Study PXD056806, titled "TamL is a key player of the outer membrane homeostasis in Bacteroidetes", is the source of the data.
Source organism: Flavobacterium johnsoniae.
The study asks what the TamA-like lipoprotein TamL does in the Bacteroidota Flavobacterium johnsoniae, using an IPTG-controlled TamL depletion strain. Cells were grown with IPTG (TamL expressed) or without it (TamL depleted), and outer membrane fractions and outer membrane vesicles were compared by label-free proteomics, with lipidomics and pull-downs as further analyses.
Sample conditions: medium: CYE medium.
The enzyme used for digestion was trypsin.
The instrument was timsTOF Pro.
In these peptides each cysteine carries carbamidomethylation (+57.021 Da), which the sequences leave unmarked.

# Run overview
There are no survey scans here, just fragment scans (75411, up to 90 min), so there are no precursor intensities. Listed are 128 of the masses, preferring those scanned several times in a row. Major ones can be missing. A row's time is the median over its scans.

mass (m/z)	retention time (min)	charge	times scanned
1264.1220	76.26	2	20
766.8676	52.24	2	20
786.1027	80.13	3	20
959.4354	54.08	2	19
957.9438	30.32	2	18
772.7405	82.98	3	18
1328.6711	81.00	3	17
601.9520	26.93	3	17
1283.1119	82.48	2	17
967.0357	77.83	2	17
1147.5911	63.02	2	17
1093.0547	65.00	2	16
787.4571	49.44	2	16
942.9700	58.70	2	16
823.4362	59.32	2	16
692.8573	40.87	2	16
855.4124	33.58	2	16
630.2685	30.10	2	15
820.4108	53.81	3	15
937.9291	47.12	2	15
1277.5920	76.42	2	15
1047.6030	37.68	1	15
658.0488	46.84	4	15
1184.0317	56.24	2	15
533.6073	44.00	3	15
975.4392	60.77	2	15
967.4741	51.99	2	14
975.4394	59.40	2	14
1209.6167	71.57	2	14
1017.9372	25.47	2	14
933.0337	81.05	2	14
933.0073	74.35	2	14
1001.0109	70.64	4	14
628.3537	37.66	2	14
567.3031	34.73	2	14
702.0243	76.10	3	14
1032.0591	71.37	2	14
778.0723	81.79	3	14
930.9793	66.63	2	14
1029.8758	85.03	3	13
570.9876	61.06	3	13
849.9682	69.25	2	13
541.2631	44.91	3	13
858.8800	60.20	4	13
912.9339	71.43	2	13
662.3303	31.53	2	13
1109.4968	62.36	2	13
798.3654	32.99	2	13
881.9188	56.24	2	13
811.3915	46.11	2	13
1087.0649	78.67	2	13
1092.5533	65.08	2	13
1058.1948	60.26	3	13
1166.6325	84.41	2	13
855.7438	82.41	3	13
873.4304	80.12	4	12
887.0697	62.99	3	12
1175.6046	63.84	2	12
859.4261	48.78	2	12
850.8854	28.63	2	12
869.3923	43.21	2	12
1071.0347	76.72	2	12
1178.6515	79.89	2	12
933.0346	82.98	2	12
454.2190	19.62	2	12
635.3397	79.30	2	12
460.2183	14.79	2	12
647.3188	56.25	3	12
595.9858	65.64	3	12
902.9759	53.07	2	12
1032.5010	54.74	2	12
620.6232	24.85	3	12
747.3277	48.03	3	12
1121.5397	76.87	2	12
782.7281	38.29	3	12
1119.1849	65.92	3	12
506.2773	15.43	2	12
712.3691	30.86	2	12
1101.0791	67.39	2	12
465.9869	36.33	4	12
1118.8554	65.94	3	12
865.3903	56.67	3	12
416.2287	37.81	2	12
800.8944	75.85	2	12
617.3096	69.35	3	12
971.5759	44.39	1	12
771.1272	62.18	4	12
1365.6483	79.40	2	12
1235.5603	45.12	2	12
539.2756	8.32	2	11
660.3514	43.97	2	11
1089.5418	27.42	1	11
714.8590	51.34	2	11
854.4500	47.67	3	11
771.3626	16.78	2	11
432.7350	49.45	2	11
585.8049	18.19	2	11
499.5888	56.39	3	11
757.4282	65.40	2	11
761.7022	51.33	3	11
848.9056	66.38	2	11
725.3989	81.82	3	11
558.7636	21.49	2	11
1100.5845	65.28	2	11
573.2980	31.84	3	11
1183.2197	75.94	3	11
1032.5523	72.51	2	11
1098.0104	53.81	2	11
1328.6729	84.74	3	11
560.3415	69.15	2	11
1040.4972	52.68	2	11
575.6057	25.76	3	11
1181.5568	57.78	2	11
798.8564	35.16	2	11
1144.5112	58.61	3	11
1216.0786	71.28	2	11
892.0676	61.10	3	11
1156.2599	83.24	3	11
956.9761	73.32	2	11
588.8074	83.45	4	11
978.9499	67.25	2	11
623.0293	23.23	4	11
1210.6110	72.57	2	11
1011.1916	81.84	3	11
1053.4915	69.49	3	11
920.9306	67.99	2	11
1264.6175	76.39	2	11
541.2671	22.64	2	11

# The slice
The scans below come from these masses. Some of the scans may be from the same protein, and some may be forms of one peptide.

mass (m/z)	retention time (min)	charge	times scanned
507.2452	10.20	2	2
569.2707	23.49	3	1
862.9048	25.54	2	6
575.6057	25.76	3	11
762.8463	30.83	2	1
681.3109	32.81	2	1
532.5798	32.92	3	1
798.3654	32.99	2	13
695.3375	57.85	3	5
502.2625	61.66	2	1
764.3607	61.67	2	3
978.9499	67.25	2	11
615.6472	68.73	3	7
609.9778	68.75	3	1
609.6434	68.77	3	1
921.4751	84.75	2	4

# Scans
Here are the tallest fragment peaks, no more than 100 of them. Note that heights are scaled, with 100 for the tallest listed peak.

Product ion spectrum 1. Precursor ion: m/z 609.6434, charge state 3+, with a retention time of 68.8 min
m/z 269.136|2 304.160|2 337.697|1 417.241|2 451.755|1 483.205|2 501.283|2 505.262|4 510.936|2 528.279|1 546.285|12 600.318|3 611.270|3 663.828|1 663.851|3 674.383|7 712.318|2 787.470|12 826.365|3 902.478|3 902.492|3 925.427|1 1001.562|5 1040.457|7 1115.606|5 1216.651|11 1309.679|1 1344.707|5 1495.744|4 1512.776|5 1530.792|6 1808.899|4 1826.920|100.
Shortlist: no confident match

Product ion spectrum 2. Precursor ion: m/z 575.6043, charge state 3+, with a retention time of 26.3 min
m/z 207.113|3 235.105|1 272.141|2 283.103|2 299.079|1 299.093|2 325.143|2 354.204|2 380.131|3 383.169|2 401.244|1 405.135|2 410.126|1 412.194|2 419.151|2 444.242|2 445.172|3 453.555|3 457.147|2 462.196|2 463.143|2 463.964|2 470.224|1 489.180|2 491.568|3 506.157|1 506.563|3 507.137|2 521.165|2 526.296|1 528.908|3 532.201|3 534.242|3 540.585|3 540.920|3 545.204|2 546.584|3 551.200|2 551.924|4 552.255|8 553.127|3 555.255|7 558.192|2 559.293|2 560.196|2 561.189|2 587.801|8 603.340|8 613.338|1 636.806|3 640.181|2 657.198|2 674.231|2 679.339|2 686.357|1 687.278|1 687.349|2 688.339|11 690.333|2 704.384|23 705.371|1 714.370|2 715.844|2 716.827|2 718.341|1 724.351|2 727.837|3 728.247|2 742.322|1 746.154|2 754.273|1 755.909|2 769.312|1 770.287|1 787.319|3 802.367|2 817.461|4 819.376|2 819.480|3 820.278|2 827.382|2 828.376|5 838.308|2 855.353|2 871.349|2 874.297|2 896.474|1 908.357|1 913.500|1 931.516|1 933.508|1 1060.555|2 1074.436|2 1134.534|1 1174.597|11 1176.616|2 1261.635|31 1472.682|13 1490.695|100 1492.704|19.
Shortlist:
#1 AYN[Deamidated]NSGGENITWNRK (confidence 0.95)
Source protein: SusC-like TonB-dependent receptor (Fjoh_0403, A5FMY7)
Explained peaks: y13 = 1490.70, y11 = 1261.64, y5 = 704.38, y13-H2O = 1472.68, y12(2+) = 688.34, y10 = 1174.60, y4 = 603.34, y14(3+) iso1 = 552.26, y10(2+) = 587.80, y14(3+) = 551.92, y6 = 817.46, a2 = 207.11, y12-H2O(2+) = 679.34, y8 = 1060.56, y5-NH3 = 687.35, b5 = 551.20, y9(2+) = 559.29, y14(2+) = 827.38, b2 = 235.11, y7-H2O = 913.50, y7 = 931.52

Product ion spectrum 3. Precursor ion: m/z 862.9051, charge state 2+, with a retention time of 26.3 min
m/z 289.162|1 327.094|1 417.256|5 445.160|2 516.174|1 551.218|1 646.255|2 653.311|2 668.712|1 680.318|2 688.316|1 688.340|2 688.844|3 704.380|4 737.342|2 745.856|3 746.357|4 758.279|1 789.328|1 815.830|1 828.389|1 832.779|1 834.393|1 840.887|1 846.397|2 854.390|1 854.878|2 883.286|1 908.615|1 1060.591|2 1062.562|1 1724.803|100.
Shortlist:
#1 AYN[Deamidated]NSGGENITWNRK (confidence 0.75)
Source protein: SusC-like TonB-dependent receptor (Fjoh_0403, A5FMY7), if the peptide is right
Explained peaks: prec = 1724.80, y3 = 417.26, y5 = 704.38, y13(2+) iso1 = 746.36, y13(2+) = 745.86, y12(2+) iso1 = 688.84, y12(2+) = 688.34, y13-NH3(2+) = 737.34, prec-NH3(2+) = 854.39, b5 = 551.22

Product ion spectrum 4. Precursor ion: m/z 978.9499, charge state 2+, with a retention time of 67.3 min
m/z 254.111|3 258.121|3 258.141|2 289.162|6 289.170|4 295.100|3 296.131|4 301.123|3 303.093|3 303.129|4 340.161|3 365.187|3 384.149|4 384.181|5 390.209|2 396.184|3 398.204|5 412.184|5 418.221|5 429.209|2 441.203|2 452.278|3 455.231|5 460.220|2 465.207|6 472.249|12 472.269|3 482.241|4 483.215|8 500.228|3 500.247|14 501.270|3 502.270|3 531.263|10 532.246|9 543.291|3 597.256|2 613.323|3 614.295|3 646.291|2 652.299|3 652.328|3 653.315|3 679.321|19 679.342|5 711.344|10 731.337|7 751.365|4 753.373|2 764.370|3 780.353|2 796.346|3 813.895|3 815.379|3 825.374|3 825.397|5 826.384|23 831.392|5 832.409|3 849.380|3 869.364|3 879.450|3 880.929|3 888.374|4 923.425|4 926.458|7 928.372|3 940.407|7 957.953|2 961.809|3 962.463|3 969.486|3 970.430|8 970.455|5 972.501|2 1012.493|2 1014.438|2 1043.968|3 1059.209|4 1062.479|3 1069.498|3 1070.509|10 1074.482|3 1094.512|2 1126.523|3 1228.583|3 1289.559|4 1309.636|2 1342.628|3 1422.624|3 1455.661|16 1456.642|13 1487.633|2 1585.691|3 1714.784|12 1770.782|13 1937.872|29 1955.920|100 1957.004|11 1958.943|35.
Shortlist:
#1 SVANGAPAYWN[Deamidated]NPYFER (confidence 0.75)
#2 SVANGAPAYWNN[Deamidated]PYFER (confidence 0.25)
Source protein: SusC-like TonB-dependent receptor (Fjoh_0403, A5FMY7)
Explained peaks (first sequence): b6 = 500.25, y15 = 1770.78, a6 = 472.25, y5 = 711.34, b6-NH3 = 483.22, prec-NH3(2+) = 970.43, y7 = 940.41, b5-NH3 = 412.18, y6 = 825.40, b9 = 831.39, b6-H2O = 482.24, y9 = 1289.56, y4 = 614.30, y13 = 1585.69, y4-NH3 = 597.26, b3 = 258.14, b5 = 429.21

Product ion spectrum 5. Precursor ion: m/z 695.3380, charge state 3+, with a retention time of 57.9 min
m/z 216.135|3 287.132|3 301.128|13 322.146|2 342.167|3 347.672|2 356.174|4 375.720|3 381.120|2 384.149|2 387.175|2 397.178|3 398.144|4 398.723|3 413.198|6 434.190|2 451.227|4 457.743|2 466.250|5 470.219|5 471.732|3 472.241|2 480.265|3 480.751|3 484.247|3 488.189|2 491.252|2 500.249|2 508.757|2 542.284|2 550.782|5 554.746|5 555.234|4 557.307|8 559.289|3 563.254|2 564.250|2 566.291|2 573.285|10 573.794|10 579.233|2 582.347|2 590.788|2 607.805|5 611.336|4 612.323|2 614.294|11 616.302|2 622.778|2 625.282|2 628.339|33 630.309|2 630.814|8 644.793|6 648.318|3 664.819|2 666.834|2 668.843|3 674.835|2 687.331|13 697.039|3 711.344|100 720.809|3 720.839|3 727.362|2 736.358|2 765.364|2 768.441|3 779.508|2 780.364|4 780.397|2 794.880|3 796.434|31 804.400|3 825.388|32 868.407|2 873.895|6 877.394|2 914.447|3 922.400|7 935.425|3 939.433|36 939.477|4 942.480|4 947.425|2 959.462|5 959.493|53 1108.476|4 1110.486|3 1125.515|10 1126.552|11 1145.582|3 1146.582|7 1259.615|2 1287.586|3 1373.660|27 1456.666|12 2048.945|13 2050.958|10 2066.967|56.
Shortlist:
#1 KSVANGAPAYWNNPYFER (confidence 0.99)
Source protein: SusC-like TonB-dependent receptor (Fjoh_0403, A5FMY7)
Explained peaks: y5 = 711.34, b10 = 959.49, y7 = 939.43, b7 = 628.34, y6 = 825.39, b9 = 796.43, b13 = 1373.66, WN internal = 301.13, b13(2+) = 687.33, y11 = 1456.67, y4 = 614.29, y8 = 1125.52, b11(2+) = 573.29, b6 = 557.31, y7-NH3 = 922.40, y9(2+) = 644.79, y6(2+) = 413.20, y8-NH3(2+) = 554.75, y7(2+) = 470.22, y8-NH3 = 1108.48, b10-NH3 = 942.48, y3 = 451.23, y5(2+) = 356.17, a9 = 768.44, b2 = 216.14, b9(2+) = 398.72, b10-NH3(2+) = 471.73, b11 = 1145.58, y2-NH3 = 287.13, b12(2+) = 630.31, y8(2+) = 563.25, b12 = 1259.62

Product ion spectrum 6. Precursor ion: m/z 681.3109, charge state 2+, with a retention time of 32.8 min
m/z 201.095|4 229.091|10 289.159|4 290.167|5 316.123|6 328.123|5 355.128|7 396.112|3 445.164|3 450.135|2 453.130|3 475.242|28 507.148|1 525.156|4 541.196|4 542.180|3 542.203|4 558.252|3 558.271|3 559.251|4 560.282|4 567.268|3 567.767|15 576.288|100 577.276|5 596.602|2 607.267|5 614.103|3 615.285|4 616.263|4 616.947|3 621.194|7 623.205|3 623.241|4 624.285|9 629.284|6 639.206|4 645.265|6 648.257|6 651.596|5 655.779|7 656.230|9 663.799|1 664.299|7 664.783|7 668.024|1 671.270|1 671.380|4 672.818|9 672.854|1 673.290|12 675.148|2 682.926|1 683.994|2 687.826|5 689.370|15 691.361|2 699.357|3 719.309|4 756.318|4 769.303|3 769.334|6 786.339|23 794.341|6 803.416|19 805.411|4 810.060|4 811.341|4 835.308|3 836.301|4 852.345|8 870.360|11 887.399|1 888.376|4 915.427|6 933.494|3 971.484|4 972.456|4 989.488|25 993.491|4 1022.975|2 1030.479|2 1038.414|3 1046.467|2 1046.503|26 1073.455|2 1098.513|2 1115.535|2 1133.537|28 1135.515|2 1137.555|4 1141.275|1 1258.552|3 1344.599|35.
Shortlist:
#1 NNSGGENITWNR (confidence 0.99)
Source protein: SusC-like TonB-dependent receptor (Fjoh_0403, A5FMY7)
Explained peaks: y4 = 576.29, y10 = 1133.54, y3 = 475.24, y9 = 1046.50, y8 = 989.49, b8 = 786.34, y6 = 803.42, y5 = 689.37, b9-NH3 = 870.36, b2 = 229.09, b7-NH3 = 656.23, y11(2+) = 624.29, y7-NH3 = 915.43, b3 = 316.12, y11-H2O(2+) = 615.29, y8-NH3 = 972.46, y4-NH3 = 559.25, b6-H2O = 541.20, y2 = 289.16, y8-H2O = 971.48, a2 = 201.10, y10(2+) = 567.27, y4-H2O = 558.27, b6-NH3 = 542.18, b8-NH3 = 769.30, b10 = 1073.46, y10-H2O = 1115.54, b9 = 887.40

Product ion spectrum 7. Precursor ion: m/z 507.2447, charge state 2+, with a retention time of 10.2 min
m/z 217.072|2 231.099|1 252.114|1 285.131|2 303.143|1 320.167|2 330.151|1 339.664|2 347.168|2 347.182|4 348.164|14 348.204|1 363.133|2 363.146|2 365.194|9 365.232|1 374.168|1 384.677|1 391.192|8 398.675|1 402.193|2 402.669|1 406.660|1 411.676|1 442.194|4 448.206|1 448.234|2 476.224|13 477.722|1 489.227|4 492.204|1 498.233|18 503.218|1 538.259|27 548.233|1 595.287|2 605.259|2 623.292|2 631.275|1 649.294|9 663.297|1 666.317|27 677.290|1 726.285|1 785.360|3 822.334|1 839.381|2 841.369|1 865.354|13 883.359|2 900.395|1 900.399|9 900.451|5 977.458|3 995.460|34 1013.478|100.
Shortlist:
#1 LN[Ammonia-loss]HQFTDR (confidence 0.70)
Source protein: SusC-like TonB-dependent receptor (Fjoh_0403, A5FMY7), if the peptide is right
Explained peaks: prec = 1013.48, y4 = 538.26, y5 = 666.32, prec-H2O(2+) = 498.23, b3 = 348.16, b4 = 476.22, y5-NH3 = 649.29, y3 = 391.19, y6-H2O = 785.36, a3 = 320.17, b5 = 623.29, y7-NH3 = 883.36, y6(2+) = 402.19, b5-H2O(2+) = 303.14, QFTD internal = 492.20, b3-H2O = 330.15, y7 = 900.40, b7-NH3(2+) = 411.68, y3-NH3 = 374.17, b7-NH3 = 822.33

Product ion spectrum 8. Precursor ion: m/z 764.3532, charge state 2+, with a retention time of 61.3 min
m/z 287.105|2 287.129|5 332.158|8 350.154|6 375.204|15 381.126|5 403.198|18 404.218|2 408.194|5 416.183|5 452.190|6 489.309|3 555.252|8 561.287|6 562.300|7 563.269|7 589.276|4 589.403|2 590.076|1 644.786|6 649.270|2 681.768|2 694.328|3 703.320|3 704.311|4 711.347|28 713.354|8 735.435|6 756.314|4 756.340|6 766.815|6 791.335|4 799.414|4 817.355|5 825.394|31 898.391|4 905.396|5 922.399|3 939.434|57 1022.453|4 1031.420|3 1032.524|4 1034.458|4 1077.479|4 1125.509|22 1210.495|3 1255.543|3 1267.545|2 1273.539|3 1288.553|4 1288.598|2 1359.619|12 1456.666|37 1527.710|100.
Relative to scan 5, this peptide measures about 556.30 Da lighter. The peaks in common include scan 5's y5, y6, y7, y8, y9(2+) and y11. Moved by the same mass: scan 5's b10 to 403.20 (b4 here), b11 to 589.28 (b5 here), b12 to 703.32 (b6 here), b13 to 817.36 (b7 here).
Shortlist:
#1 APAYWNNPYFER (confidence 0.99)
Source protein: SusC-like TonB-dependent receptor (Fjoh_0403, A5FMY7)
Explained peaks: prec = 1527.71, y7 = 939.43, y11 = 1456.67, y6 = 825.39, y5 = 711.35, y8 = 1125.51, b4 = 403.20, a4 = 375.20, y10 = 1359.62, PAY internal = 332.16, y9(2+) = 644.79, b7 = 817.36, PYF internal = 408.19, b9 = 1077.48, b5 = 589.28, b6 = 703.32, y5-NH3 = 694.33, y7-NH3 = 922.40

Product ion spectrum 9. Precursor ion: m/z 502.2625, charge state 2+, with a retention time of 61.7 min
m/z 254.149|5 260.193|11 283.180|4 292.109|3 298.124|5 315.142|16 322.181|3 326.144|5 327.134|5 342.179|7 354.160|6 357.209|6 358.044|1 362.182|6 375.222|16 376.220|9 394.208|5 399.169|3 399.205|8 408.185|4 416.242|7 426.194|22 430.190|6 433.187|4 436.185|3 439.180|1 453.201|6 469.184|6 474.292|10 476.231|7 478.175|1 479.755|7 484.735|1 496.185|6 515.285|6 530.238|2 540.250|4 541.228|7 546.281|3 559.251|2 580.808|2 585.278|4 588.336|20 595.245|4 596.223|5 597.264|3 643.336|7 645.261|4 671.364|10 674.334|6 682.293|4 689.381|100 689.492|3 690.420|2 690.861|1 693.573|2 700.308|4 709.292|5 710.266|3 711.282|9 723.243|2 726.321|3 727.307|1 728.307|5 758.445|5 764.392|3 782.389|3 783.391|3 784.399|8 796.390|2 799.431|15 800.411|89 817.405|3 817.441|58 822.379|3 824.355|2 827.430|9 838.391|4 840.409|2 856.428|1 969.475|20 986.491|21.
Shortlist:
#1 WQTNVDIK (confidence 0.99)
Source protein: SusC-like TonB-dependent receptor (Fjoh_0403, A5FMY7)
Explained peaks: y6 = 689.38, y7-NH3 = 800.41, y7 = 817.44, y5 = 588.34, b2 = 315.14, y3 = 375.22, y7-H2O = 799.43, y2 = 260.19, y6-H2O = 671.36, y4 = 474.29, TNVD internal = 430.19, y3-H2O = 357.21, b2-NH3 = 298.12, b6-H2O = 726.32, b3-NH3 = 399.17, b4 = 530.24, b6-NH3 = 727.31

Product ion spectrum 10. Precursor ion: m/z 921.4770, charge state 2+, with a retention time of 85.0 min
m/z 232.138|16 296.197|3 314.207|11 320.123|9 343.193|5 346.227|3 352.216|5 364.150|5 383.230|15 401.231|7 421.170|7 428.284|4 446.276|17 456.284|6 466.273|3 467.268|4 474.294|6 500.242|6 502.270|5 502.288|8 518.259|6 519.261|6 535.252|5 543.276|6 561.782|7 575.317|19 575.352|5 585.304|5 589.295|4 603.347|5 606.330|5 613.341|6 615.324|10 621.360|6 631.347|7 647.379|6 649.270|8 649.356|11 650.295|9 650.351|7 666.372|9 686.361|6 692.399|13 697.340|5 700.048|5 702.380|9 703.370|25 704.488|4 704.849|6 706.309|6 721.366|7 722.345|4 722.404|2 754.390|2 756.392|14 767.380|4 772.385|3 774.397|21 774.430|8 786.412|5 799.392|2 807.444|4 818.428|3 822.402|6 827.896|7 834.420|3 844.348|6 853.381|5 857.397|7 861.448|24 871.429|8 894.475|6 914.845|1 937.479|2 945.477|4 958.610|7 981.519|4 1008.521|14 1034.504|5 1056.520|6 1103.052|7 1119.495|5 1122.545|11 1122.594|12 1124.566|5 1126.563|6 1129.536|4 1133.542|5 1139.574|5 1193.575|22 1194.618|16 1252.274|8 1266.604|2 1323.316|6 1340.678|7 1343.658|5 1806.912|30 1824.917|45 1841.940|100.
Shortlist:
#1 LSLSTFANFSAQETLGR (confidence 0.99)
Source protein: SusC-like TonB-dependent receptor (Fjoh_0403, A5FMY7)
Explained peaks: prec = 1841.94, y6 = 703.37, y8 = 861.45, y11 = 1193.58, y7 = 774.40, y5 = 575.32, y4 = 446.28, y2 = 232.14, b4-H2O = 383.23, y7-H2O = 756.39, y9 = 1008.52, y10 = 1122.55, b3 = 314.21, b6 = 649.36, b7-H2O = 702.38, b5 = 502.29, y10(2+) = 561.78, b6-H2O = 631.35, y12 = 1340.68, y13(2+) = 721.37, a5 = 474.29, a6 = 621.36, b11 = 1139.57, b9 = 981.52, b3-H2O = 296.20, b8 = 834.42

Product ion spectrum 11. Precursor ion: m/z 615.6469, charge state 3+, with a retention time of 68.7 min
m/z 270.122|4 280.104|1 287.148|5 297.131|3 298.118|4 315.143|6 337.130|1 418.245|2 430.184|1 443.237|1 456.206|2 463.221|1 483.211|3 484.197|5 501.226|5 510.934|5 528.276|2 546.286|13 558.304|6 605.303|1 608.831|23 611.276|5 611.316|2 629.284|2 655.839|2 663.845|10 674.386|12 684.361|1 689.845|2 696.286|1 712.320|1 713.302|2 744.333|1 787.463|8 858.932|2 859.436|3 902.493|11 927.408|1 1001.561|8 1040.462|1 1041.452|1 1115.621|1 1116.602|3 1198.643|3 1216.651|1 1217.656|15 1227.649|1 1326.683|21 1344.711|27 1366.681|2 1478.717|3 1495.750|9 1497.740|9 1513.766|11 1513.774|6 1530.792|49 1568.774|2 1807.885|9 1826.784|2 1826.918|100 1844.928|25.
Shortlist:
#1 QWWQTNVDIKELER (confidence 0.99)
Source protein: SusC-like TonB-dependent receptor (Fjoh_0403, A5FMY7)
Explained peaks: y12 = 1530.79, y11 = 1344.71, prec = 1844.93, y10(2+) = 608.83, y11-H2O = 1326.68, y4 = 546.29, y5 = 674.39, y7 = 902.49, y12-NH3 = 1513.77, y11-H2O(2+) = 663.85, y8 = 1001.56, y6 = 787.46, y9(2+) = 558.30, b2 = 315.14, a2 = 287.15, b3-NH3 = 484.20, y12(3+) = 510.93, b4-H2O = 611.28, b3 = 501.23, b2-NH3 = 298.12, y10-H2O = 1198.64, b3-H2O = 483.21, y13(2+) iso1 = 859.44, b2-H2O = 297.13, y13(2+) = 858.93, b4 = 629.28, b5-NH3 = 713.30, y4-H2O = 528.28, y9 = 1115.62, b5-H2O = 712.32, b8-H2O = 1040.46, y7-NH3(2+) = 443.24, y10 = 1216.65, b8-NH3 = 1041.45

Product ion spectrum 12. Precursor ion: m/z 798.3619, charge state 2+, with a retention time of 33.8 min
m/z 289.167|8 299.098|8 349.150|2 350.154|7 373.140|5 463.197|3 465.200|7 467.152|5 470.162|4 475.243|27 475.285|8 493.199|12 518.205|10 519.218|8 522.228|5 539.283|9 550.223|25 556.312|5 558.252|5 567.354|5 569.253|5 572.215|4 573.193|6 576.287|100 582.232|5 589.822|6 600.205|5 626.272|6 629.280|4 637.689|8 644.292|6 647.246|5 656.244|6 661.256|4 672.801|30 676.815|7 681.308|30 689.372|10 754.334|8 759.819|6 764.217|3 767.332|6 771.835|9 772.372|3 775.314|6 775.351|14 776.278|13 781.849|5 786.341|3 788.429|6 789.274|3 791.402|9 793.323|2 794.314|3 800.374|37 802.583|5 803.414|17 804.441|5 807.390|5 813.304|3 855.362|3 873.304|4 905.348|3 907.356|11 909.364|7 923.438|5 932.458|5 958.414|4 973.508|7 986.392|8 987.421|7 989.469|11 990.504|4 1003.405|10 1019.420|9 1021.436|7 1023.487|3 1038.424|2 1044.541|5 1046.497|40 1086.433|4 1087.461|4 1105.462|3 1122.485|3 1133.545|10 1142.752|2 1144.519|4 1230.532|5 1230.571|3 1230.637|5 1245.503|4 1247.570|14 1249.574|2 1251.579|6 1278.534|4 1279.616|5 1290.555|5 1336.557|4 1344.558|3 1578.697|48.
Relative to scan 6, this peptide measures about 234.10 Da heavier. Shared peaks include that scan's y2, y3, y4, y5, y6, y8, y9 and y10. Shifted by that mass: scan 6's b2 to 463.20 (b4 here), b3 to 550.22 (b5 here).
Shortlist:
#1 AYNNSGGENITWNR (confidence 0.99)
Source protein: SusC-like TonB-dependent receptor (Fjoh_0403, A5FMY7)
Explained peaks: y4 = 576.29, y9 = 1046.50, y12(2+) = 681.31, y12-NH3(2+) = 672.80, y3 = 475.24, b5 = 550.22, y6 = 803.41, y11 = 1247.57, b8-NH3 = 776.28, b9 = 907.36, y8 = 989.47, y10 = 1133.55, y5 = 689.37, b10-NH3 = 1003.41, y2 = 289.17, y13-NH3(2+) = 754.33, b8-H2O = 775.31, y7 = 932.46, a5 = 522.23, b7-NH3 = 647.25, y11-NH3 = 1230.53, b12-NH3 = 1290.56, b4 = 463.20, b3 = 349.15, b8 = 793.32

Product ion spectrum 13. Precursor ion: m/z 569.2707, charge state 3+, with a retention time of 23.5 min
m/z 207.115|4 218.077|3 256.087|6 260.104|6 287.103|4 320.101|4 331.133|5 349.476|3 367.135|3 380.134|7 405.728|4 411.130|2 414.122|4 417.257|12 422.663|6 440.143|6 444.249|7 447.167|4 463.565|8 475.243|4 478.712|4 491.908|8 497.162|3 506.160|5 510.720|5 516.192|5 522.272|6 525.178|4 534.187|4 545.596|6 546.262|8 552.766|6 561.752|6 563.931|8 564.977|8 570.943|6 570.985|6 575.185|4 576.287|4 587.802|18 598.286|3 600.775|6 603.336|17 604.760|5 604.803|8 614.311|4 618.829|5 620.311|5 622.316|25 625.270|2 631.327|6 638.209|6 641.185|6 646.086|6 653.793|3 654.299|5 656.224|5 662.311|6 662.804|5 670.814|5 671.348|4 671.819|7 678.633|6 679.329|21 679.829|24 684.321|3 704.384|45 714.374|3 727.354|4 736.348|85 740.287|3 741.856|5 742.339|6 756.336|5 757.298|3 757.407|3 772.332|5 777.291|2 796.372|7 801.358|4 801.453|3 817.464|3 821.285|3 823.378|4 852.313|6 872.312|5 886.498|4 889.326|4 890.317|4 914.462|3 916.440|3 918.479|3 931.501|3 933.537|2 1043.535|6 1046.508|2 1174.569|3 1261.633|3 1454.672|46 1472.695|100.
Shortlist: unassigned

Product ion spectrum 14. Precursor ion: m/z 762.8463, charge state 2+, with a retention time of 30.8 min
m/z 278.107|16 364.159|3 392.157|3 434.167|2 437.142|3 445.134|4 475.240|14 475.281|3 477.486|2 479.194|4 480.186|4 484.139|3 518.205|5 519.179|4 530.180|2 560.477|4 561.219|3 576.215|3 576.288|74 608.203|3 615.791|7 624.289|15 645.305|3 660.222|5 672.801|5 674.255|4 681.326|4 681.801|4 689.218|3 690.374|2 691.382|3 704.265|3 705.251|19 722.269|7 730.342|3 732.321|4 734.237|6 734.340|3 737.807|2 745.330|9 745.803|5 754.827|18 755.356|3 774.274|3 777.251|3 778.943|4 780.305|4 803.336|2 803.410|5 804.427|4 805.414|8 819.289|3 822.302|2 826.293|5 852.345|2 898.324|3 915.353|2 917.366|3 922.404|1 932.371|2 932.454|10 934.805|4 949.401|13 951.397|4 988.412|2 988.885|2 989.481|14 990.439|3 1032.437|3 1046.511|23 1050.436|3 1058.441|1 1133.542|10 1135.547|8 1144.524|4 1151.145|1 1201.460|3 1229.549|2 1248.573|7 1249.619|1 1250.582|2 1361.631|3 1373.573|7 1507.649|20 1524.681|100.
Against scan 12, this peptide measures about 71.03 Da lighter. Shared peaks include that scan's y3, y4, y6, y7, y8, y9 and y10. Shifted by that mass: that scan's b4 to 392.16 (b3 here), b5 to 479.19 (b4 here).
Shortlist:
#1 YNNSGGENITWNR (confidence 0.99)
Source protein: SusC-like TonB-dependent receptor (Fjoh_0403, A5FMY7)
Explained peaks: prec = 1524.68, y4 = 576.29, y9 = 1046.51, b7-NH3 = 705.25, y11(2+) = 624.29, y8 = 989.48, y3 = 475.24, b9 = 949.40, y10 = 1133.54, y7 = 932.45, b7 = 722.27, y12-NH3(2+) = 672.80, y6 = 803.41, b5-H2O = 518.21, b4 = 479.19, y12(2+) = 681.33, b5-NH3 = 519.18, b10 = 1050.44, b10-H2O = 1032.44, a3 = 364.16, b7-H2O = 704.27, b3 = 392.16, b8-NH3 = 819.29, b6-NH3 = 576.22, y12 = 1361.63, b9-NH3 = 932.37, y11-H2O = 1229.55

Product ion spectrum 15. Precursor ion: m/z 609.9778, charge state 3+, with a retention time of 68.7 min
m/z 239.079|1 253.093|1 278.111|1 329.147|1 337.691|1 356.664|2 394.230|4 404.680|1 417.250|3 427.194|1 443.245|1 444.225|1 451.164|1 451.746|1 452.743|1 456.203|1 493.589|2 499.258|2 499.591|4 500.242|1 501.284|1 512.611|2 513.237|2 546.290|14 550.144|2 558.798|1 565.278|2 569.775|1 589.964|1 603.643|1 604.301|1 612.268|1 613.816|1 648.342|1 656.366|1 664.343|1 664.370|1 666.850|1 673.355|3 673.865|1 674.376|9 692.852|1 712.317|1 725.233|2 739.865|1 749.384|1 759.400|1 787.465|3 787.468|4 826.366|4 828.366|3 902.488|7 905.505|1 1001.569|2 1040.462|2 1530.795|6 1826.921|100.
Relative to scan 11, the neutral mass is about 17.01 Da lighter. The peaks in common include scan 11's y4, y5, y6, y7, y8 and y12. Shifted by that mass: scan 11's b4 to 612.27.
Shortlist:
#1 [Gln->pyro-Glu]-QWWQTNVDIKELER (confidence 0.90)
Source protein: SusC-like TonB-dependent receptor (Fjoh_0403, A5FMY7)
Explained peaks: y4 = 546.29, y5 = 674.38, y7 = 902.49, y12 = 1530.80, y6 = 787.47, y6(2+) = 394.23, y3 = 417.25, y8 = 1001.57, prec-NH3(3+) = 604.30, y7(2+) = 451.75, b4 = 612.27, NVD internal = 329.15, y7-NH3(2+) = 443.25, a3 = 456.20, y8(2+) = 501.28, y11-NH3(2+) = 664.34, y5-H2O = 656.37, y5(2+) = 337.69

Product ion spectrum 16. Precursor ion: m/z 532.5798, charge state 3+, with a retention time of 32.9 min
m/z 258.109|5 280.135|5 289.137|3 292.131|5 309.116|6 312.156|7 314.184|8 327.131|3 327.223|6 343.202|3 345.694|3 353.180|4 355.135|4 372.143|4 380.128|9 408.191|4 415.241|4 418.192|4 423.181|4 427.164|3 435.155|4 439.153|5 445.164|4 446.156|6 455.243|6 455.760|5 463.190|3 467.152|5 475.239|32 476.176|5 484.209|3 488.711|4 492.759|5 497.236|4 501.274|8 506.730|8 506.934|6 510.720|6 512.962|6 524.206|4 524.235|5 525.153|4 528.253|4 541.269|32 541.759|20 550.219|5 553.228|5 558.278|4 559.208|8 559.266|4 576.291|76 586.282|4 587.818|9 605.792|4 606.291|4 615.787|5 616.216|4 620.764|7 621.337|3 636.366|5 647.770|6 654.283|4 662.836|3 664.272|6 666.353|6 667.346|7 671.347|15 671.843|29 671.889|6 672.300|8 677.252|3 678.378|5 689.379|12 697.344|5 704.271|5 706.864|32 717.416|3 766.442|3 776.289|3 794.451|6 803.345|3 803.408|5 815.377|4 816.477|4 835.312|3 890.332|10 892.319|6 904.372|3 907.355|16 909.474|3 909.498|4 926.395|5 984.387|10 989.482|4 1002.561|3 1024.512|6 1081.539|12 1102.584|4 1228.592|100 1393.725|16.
Same neutral mass as scan 12, at another charge. Recurring here: that scan's b4, b5, b9, y3, y4, y5, y6 and y8.
Shortlist:
#1 AYNNSGGENITWNR (confidence 0.99)
Source protein: SusC-like TonB-dependent receptor (Fjoh_0403, A5FMY7)
Explained peaks: y4 = 576.29, y3 = 475.24, b9 = 907.36, y5 = 689.38, b9-NH3 = 890.33, y12-H2O(2+) = 672.30, b7 = 664.27, b5 = 550.22, y11-NH3(2+) = 615.79, y4-NH3(2+) = 280.14, y6 = 803.41, y4-NH3 = 559.27, y8 = 989.48, y4-H2O = 558.28, b4 = 463.19, b8-NH3 = 776.29

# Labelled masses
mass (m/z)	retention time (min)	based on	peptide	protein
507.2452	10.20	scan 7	LN[Ammonia-loss]HQFTDR (uncertain)	SusC-like TonB-dependent receptor (A5FMY7), if the peptide is right
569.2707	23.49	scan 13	unassigned	-
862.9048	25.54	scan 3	AYN[Deamidated]NSGGENITWNRK (uncertain)	SusC-like TonB-dependent receptor (A5FMY7), if the peptide is right
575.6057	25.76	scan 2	AYN[Deamidated]NSGGENITWNRK	SusC-like TonB-dependent receptor (A5FMY7)
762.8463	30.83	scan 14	YNNSGGENITWNR	SusC-like TonB-dependent receptor (A5FMY7)
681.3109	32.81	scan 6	NNSGGENITWNR	SusC-like TonB-dependent receptor (A5FMY7)
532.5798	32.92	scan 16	AYNNSGGENITWNR	SusC-like TonB-dependent receptor (A5FMY7)
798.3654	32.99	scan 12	AYNNSGGENITWNR	SusC-like TonB-dependent receptor (A5FMY7)
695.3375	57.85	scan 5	KSVANGAPAYWNNPYFER	SusC-like TonB-dependent receptor (A5FMY7)
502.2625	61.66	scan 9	WQTNVDIK	SusC-like TonB-dependent receptor (A5FMY7)
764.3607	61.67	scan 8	APAYWNNPYFER	SusC-like TonB-dependent receptor (A5FMY7)
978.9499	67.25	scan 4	SVANGAPAYWN[Deamidated]NPYFER (site uncertain)	SusC-like TonB-dependent receptor (A5FMY7)
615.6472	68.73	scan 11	QWWQTNVDIKELER	SusC-like TonB-dependent receptor (A5FMY7)
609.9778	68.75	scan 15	[Gln->pyro-Glu]-QWWQTNVDIKELER	SusC-like TonB-dependent receptor (A5FMY7)
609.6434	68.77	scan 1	unassigned	-
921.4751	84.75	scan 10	LSLSTFANFSAQETLGR	SusC-like TonB-dependent receptor (A5FMY7)

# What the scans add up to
- Scans 2, 4, 5, 6, 8, 9, 10, 11, 12, 14, 15 and 16: 10 peptides of SusC-like TonB-dependent receptor (Fjoh_0403, A5FMY7). These scans cover residues 413-429 and 444-489 of its 1083 residues. Scans 3 and 7 may belong here too.